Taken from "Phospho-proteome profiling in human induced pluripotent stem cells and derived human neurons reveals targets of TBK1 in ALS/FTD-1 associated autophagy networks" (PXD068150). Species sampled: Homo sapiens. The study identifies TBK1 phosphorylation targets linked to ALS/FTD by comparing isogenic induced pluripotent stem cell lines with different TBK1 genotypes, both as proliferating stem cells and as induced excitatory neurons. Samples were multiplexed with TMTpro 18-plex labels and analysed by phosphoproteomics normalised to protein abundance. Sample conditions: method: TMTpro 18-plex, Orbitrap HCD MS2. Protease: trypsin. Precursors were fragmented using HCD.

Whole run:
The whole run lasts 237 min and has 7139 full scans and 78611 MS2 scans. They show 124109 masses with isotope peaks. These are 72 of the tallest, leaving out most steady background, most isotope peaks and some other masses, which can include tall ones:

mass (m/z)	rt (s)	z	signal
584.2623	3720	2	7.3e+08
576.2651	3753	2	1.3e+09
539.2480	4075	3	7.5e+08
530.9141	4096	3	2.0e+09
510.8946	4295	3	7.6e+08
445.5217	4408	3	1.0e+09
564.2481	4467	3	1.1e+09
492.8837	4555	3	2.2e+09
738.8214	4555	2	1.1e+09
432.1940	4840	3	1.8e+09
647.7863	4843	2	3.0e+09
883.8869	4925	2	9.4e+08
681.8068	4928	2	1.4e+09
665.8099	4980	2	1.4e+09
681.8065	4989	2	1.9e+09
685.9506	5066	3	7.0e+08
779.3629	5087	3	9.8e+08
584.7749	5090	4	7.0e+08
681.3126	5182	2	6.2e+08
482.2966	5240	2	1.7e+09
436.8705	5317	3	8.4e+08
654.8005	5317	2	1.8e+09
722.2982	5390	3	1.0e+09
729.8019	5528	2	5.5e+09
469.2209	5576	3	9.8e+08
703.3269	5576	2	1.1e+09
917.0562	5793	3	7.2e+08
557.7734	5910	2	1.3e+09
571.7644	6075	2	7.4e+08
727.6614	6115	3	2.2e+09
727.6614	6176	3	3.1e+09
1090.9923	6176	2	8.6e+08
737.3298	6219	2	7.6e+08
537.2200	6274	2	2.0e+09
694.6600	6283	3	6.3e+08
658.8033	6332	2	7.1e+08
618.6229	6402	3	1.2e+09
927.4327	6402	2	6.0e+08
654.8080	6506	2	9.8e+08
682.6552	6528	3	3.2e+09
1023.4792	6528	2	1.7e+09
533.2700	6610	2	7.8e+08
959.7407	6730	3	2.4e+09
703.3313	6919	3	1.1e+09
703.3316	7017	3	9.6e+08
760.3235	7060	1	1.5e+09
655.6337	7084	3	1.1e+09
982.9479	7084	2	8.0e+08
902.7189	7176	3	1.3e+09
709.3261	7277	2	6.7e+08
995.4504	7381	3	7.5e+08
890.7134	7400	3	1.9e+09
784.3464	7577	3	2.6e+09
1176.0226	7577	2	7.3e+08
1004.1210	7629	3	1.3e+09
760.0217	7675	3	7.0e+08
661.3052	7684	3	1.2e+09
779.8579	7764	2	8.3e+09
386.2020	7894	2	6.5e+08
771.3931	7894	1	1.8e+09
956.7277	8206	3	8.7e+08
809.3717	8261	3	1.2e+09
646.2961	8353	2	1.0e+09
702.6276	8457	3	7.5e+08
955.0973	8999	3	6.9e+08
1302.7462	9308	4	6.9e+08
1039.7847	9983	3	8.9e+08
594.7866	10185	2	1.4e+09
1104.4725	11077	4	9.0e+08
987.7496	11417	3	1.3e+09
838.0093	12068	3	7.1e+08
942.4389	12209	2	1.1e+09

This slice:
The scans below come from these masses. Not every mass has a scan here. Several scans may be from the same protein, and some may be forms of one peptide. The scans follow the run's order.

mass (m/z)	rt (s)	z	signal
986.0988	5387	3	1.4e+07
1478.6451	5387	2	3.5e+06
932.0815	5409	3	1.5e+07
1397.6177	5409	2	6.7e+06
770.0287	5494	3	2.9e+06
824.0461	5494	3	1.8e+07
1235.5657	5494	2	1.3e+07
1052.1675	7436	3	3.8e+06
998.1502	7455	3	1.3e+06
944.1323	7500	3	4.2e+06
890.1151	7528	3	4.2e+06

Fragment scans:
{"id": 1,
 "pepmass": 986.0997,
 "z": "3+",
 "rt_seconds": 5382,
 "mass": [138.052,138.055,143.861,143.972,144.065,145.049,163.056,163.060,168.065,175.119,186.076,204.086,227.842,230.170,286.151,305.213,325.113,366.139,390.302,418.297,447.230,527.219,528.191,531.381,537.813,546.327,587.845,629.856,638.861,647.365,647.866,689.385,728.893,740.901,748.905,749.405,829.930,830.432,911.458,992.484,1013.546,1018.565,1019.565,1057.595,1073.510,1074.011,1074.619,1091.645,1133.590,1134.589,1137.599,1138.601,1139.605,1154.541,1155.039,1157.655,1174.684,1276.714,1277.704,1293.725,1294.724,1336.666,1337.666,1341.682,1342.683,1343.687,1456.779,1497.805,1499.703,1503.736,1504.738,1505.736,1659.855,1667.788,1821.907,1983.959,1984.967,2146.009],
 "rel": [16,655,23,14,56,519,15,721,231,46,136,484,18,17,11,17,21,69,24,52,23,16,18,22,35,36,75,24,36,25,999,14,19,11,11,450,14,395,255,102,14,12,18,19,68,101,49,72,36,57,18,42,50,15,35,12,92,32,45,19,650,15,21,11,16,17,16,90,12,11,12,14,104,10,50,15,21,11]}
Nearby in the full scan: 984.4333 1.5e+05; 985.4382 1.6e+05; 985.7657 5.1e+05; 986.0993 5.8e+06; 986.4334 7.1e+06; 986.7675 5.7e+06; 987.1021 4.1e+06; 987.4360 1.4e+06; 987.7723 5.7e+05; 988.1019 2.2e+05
Peak labels: HexNAc fragment 138.055, HexNAc fragment 144.065, HexNAc-2H2O 168.065, y1 175.119, HexNAc-H2O 186.076, HexNAc 204.086, y2-NH3 286.151, tag ion 305.213, HexHexNAc 366.139, a1 390.302, b1 418.297, y4 447.230, Hex2HexNAc 528.191, b2 531.381, Y0++ 546.327, Y1++ 647.866, Y2++ 749.405, Y3++ 830.432, Y4++ 911.458, Y5++ 992.484, Y0 1091.645, Y1 1294.724, Y2 1497.805, Y3 1659.855, Y4 1821.907, Y5 1983.959, Y5 13C 1984.967
Call: (+304.21)-LLN(+1864.63)GSQR
Conf.: 90%

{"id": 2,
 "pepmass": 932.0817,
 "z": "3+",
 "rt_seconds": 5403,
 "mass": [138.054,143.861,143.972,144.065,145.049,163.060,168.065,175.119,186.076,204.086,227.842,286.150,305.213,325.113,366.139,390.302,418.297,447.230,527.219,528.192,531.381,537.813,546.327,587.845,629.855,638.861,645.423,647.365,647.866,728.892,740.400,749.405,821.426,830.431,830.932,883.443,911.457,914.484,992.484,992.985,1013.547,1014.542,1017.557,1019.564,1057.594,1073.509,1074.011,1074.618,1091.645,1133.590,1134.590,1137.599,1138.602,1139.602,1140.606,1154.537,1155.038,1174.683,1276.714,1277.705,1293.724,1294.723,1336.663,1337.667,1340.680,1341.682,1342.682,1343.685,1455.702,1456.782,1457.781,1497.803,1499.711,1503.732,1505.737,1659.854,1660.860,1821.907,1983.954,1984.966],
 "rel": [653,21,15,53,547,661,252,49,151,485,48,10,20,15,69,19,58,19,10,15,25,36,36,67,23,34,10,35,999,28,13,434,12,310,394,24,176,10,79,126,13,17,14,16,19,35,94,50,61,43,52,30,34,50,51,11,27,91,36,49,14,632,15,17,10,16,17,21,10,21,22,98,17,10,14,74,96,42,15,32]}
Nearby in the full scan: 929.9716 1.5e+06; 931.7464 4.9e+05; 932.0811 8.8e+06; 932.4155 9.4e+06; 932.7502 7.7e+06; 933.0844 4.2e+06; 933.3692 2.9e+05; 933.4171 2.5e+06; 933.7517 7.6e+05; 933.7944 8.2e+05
Peak labels: HexNAc fragment 138.054, HexNAc fragment 144.065, HexNAc-2H2O 168.065, y1 175.119, HexNAc-H2O 186.076, HexNAc 204.086, y2-NH3 286.150, tag ion 305.213, HexHexNAc 366.139, a1 390.302, b1 418.297, y4 447.230, Hex2HexNAc 528.192, b2 531.381, Y0++ 546.327, b3 645.423, Y1++ 647.866, Y2++ 749.405, Y3++ 830.431, Y3++ 13C 830.932, Y4++ 911.457, Y5++ 992.484, Y5++ 13C 992.985, Y0 1091.645, Y1 1294.723, Y2 1497.803, Y3 1659.854, Y3 13C 1660.860, Y4 1821.907, Y5 1983.954, Y5 13C 1984.966
Call: (+304.21)-LLN(+1702.58)GSQR
Conf.: 90%

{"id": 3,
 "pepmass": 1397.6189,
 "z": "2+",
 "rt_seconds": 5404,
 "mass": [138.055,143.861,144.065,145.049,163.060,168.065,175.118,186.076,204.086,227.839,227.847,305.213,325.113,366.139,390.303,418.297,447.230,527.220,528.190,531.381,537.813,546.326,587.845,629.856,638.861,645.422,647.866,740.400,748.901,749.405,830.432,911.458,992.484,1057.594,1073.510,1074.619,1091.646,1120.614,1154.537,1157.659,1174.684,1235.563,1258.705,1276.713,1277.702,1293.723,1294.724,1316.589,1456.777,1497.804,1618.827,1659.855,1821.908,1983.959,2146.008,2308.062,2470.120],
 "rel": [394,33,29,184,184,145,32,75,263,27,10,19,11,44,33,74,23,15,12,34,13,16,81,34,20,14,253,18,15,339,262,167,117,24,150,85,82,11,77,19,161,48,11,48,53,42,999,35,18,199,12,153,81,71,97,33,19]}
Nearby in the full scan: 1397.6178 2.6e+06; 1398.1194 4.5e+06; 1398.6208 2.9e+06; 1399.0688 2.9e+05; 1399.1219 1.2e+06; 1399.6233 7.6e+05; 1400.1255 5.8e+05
Peak labels: HexNAc fragment 138.055, HexNAc fragment 144.065, HexNAc-2H2O 168.065, y1 175.118, HexNAc-H2O 186.076, HexNAc 204.086, tag ion 305.213, HexHexNAc 366.139, a1 390.303, b1 418.297, y4 447.230, Hex2HexNAc 528.190, b2 531.381, Y0++ 546.326, b3 645.422, Y1++ 647.866, Y2++ 749.405, Y3++ 830.432, Y4++ 911.458, Y5++ 992.484, Y0 1091.646, Y1 1294.724, Y2 1497.804, Y3 1659.855, Y4 1821.908, Y5 1983.959
Call: (+304.21)-LLN(+1702.58)GSQR
Conf.: 90%

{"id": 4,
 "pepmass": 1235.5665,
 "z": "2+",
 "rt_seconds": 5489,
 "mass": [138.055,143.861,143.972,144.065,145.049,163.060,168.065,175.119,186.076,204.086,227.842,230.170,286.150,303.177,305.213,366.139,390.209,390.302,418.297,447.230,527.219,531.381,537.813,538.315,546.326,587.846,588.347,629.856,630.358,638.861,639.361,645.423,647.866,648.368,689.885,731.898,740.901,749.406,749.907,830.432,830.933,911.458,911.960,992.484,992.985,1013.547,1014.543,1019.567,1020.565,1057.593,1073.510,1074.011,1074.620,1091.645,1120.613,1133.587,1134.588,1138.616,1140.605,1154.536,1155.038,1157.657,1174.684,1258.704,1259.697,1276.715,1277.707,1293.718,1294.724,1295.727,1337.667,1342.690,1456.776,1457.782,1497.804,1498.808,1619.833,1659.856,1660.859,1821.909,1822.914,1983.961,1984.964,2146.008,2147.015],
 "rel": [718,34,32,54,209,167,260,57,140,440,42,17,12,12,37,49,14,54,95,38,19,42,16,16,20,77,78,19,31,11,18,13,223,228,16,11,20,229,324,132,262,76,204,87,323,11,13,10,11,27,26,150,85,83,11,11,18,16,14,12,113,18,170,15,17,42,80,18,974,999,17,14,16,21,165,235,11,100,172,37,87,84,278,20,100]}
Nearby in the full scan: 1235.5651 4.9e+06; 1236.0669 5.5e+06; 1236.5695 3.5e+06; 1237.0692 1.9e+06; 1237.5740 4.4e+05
Peak labels: HexNAc fragment 138.055, HexNAc fragment 144.065, HexNAc-2H2O 168.065, y1 175.119, HexNAc-H2O 186.076, HexNAc 204.086, y2-NH3 286.150, y2 303.177, tag ion 305.213, HexHexNAc 366.139, y3 390.209, a1 390.302, b1 418.297, y4 447.230, b2 531.381, Y0++ 546.326, b3 645.423, Y1++ 647.866, Y1++ 13C 648.368, Y2++ 749.406, Y2++ 13C 749.907, Y3++ 830.432, Y3++ 13C 830.933, Y4++ 911.458, Y5++ 992.484, Y0 1091.645, Y1 1294.724, Y1 13C 1295.727, Y2 1497.804, Y2 13C 1498.808, Y3 1659.856, Y3 13C 1660.859, Y4 1821.909, Y5 1983.961
Call: (+304.21)-LLN(+1378.48)GSQR
Conf.: 90%

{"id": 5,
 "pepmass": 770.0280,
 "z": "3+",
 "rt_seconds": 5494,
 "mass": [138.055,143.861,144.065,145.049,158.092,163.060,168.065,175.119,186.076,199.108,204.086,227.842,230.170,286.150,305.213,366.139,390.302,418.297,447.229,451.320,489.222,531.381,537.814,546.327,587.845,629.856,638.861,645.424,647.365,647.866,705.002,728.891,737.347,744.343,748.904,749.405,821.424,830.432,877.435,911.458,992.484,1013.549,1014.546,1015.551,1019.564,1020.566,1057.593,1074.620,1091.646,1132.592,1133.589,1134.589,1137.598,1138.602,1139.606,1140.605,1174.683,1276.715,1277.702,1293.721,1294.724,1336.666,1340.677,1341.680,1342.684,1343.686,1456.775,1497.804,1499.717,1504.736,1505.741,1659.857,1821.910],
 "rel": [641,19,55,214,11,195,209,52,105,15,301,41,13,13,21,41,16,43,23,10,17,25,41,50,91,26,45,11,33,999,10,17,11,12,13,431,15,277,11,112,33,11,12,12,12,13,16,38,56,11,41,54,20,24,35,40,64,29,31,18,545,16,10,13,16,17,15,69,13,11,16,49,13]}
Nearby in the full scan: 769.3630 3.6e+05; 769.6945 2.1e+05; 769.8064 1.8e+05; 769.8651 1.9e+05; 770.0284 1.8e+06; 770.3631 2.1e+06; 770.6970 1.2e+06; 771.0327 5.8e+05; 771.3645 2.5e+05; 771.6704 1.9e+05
Peak labels: HexNAc fragment 138.055, HexNAc fragment 144.065, y1-NH3 158.092, HexNAc-2H2O 168.065, y1 175.119, HexNAc-H2O 186.076, HexNAc 204.086, y2-NH3 286.150, tag ion 305.213, HexHexNAc 366.139, a1 390.302, b1 418.297, y4 447.229, b2 531.381, Y0++ 546.327, b3 645.424, Y1++ 647.866, Y2++ 749.405, Y3++ 830.432, Y4++ 911.458, Y5++ 992.484, Y0 1091.646, Y1 1294.724, Y2 1497.804, Y3 1659.857, Y4 1821.910
Call: (+304.21)-LLN(+1216.42)GSQR
Conf.: 90%

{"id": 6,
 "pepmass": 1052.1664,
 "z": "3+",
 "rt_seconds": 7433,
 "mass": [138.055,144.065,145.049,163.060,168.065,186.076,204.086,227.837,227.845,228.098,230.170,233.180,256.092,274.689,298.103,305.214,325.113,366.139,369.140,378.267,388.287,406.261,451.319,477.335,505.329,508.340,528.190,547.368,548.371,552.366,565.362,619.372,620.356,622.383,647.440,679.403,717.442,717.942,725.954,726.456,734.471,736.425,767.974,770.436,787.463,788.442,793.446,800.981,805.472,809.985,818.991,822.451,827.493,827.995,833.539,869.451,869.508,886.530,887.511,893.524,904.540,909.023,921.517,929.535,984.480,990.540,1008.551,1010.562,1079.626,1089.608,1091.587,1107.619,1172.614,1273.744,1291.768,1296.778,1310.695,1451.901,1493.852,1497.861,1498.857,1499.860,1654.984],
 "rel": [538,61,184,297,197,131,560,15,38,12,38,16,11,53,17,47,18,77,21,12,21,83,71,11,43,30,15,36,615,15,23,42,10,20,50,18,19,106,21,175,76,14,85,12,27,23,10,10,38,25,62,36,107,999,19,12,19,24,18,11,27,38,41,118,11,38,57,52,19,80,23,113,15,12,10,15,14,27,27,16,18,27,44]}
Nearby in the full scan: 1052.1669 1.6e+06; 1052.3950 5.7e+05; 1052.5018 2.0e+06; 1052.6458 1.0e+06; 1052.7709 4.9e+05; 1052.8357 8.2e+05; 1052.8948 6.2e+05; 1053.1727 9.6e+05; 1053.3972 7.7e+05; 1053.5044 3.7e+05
Peak labels: HexNAc fragment 138.055, HexNAc fragment 144.065, HexNAc-2H2O 168.065, HexNAc-H2O 186.076, HexNAc 204.086, y2++ 274.689, tag ion 305.214, HexHexNAc 366.139, a1 378.267, b1 406.261, y1 451.319, a2 477.335, b2 505.329, Hex2HexNAc 528.190, y2 548.371, b3 619.372, y3 647.440, y4-NH3 717.442, Y0++ 726.456, y4 734.471, b5-H2O 787.463, b5-NH3 788.442, b5 805.472, Y1++ 827.995, y5 833.539, b6-H2O 886.530, b6-NH3 887.511, b6 904.540, Y2++ 929.535, Y3++ 1010.562, Y4++ 1091.587, Y5++ 1172.614, Y0 1451.901, Y1 1654.984
Call: (+304.21)-TVN(+1702.58)VSVPK(+304.21)
Conf.: 90%

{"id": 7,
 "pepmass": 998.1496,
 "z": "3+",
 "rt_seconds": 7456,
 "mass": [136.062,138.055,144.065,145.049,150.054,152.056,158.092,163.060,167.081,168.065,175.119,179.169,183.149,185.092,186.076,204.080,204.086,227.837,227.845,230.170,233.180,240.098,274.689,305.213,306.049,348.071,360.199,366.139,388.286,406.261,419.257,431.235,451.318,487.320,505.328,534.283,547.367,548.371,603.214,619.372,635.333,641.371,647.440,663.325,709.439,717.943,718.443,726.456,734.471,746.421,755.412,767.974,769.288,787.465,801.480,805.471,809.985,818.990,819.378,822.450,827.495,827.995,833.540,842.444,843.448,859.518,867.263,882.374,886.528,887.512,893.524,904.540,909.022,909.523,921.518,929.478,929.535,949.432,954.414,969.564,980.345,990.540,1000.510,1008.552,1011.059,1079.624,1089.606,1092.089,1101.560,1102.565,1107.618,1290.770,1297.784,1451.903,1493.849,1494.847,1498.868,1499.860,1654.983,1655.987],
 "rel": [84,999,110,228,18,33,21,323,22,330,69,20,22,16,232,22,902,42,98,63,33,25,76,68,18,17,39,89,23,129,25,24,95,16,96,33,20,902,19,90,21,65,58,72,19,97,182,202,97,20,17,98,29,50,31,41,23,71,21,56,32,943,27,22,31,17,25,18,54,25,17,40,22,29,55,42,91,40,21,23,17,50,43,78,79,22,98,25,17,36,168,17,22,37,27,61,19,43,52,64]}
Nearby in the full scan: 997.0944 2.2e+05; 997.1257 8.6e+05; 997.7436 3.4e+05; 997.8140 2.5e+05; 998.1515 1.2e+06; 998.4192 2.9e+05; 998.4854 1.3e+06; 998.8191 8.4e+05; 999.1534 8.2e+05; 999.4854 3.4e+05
Peak labels: HexNAc fragment 138.055, HexNAc fragment 144.065, HexNAc-2H2O 168.065, HexNAc-H2O 186.076, HexNAc 204.086, y2++ 274.689, tag ion 305.213, HexHexNAc 366.139, b1 406.261, y1 451.318, b2-H2O 487.320, b2 505.328, y2 548.371, b3 619.372, y3 647.440, b4 718.443, Y0++ 726.456, y4 734.471, b5-H2O 787.465, b5 805.471, Y1++ 827.995, y5 833.540, b6-H2O 886.528, b6-NH3 887.512, b6 904.540, Y2++ 929.535, Y0 1451.903, Y1 1654.983, Y1 13C 1655.987
Call: (+304.21)-TVN(+1540.53)VSVPK(+304.21)
Conf.: 90%

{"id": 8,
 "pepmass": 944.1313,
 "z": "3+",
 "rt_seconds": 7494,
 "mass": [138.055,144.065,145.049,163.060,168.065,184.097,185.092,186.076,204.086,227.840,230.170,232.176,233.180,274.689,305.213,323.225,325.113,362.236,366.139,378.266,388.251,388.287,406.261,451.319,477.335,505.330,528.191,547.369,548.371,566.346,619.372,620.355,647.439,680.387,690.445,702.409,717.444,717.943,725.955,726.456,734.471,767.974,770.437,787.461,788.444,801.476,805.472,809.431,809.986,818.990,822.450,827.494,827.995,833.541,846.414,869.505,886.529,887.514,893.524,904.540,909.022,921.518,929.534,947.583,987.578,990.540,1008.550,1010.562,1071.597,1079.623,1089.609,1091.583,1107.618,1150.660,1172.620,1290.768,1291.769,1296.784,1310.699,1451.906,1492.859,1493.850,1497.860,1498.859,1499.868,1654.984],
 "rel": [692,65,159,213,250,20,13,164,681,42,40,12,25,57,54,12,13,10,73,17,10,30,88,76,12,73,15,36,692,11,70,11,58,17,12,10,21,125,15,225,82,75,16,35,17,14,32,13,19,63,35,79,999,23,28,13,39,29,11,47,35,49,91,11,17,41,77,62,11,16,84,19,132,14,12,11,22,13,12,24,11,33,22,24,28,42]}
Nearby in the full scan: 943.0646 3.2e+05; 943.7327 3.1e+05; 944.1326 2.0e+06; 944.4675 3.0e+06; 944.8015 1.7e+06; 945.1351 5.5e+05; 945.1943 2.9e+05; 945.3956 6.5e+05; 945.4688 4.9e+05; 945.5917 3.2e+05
Peak labels: HexNAc fragment 138.055, HexNAc fragment 144.065, HexNAc-2H2O 168.065, HexNAc-H2O 186.076, HexNAc 204.086, y2++ 274.689, tag ion 305.213, HexHexNAc 366.139, a1 378.266, b1 406.261, y1 451.319, a2 477.335, b2 505.330, Hex2HexNAc 528.191, y2 548.371, b3 619.372, y3 647.439, y4-NH3 717.444, Y0++ 726.456, y4 734.471, b5-H2O 787.461, b5-NH3 788.444, b5 805.472, Y1++ 827.995, y5 833.541, b6-H2O 886.529, b6-NH3 887.514, b6 904.540, Y2++ 929.534, y6 947.583, Y3++ 1010.562, Y4++ 1091.583, Y5++ 1172.620, Y0 1451.906, Y1 1654.984
Call: (+304.21)-TVN(+1378.48)VSVPK(+304.21)
Conf.: 90%

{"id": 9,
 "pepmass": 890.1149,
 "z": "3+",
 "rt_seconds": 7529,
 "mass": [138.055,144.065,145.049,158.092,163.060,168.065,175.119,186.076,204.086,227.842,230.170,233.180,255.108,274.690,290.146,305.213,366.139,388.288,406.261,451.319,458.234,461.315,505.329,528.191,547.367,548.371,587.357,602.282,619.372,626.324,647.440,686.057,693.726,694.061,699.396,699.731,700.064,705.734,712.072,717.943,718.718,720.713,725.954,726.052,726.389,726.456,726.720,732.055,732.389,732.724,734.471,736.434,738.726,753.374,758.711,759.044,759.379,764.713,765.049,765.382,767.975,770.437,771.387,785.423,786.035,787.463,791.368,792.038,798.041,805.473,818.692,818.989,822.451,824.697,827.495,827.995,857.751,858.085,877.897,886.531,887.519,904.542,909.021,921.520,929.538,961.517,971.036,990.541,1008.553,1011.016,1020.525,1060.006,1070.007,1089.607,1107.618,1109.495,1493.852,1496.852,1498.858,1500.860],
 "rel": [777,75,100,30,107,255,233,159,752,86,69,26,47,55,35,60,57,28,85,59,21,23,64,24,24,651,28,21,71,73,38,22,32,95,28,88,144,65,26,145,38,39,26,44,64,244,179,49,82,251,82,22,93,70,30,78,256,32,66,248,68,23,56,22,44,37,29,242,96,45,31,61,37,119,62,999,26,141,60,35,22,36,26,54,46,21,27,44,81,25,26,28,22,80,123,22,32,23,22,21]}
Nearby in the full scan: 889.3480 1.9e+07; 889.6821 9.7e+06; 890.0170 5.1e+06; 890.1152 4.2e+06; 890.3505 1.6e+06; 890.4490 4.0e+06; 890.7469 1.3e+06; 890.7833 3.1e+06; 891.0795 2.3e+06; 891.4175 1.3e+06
Peak labels: HexNAc fragment 138.055, HexNAc fragment 144.065, HexNAc-2H2O 168.065, HexNAc-H2O 186.076, HexNAc 204.086, y2++ 274.690, tag ion 305.213, HexHexNAc 366.139, b1 406.261, y1 451.319, b2 505.329, Hex2HexNAc 528.191, y2 548.371, b3 619.372, y3 647.440, Y0++ 726.456, y4 734.471, b5-H2O 787.463, b5 805.473, Y1++ 827.995, b6-H2O 886.531, b6-NH3 887.519, b6 904.542, Y2++ 929.538
Call: (+304.21)-TVN(+1216.42)VSVPK(+304.21)
Conf.: 90%

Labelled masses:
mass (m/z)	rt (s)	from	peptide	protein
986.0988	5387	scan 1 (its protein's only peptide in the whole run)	(+304.21)-LLN(+1864.63)GSQR	P3H1 (rests on one peptide)
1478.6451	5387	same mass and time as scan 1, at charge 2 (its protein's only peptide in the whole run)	(+304.21)-LLN(+1864.63)GSQR	P3H1 (rests on one peptide)
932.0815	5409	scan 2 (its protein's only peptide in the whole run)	(+304.21)-LLN(+1702.58)GSQR	P3H1 (rests on one peptide)
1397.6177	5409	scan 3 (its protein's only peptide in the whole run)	(+304.21)-LLN(+1702.58)GSQR	P3H1 (rests on one peptide)
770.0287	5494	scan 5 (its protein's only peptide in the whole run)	(+304.21)-LLN(+1216.42)GSQR	P3H1 (rests on one peptide)
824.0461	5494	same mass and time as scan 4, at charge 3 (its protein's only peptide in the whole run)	(+304.21)-LLN(+1378.48)GSQR	P3H1 (rests on one peptide)
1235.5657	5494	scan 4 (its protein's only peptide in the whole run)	(+304.21)-LLN(+1378.48)GSQR	P3H1 (rests on one peptide)
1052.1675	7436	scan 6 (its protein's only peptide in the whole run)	(+304.21)-TVN(+1702.58)VSVPK(+304.21)	CLPTM1L (rests on one peptide)
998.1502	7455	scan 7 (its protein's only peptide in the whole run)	(+304.21)-TVN(+1540.53)VSVPK(+304.21)	CLPTM1L (rests on one peptide)
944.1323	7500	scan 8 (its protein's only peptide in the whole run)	(+304.21)-TVN(+1378.48)VSVPK(+304.21)	CLPTM1L (rests on one peptide)
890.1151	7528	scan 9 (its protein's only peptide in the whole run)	(+304.21)-TVN(+1216.42)VSVPK(+304.21)	CLPTM1L (rests on one peptide)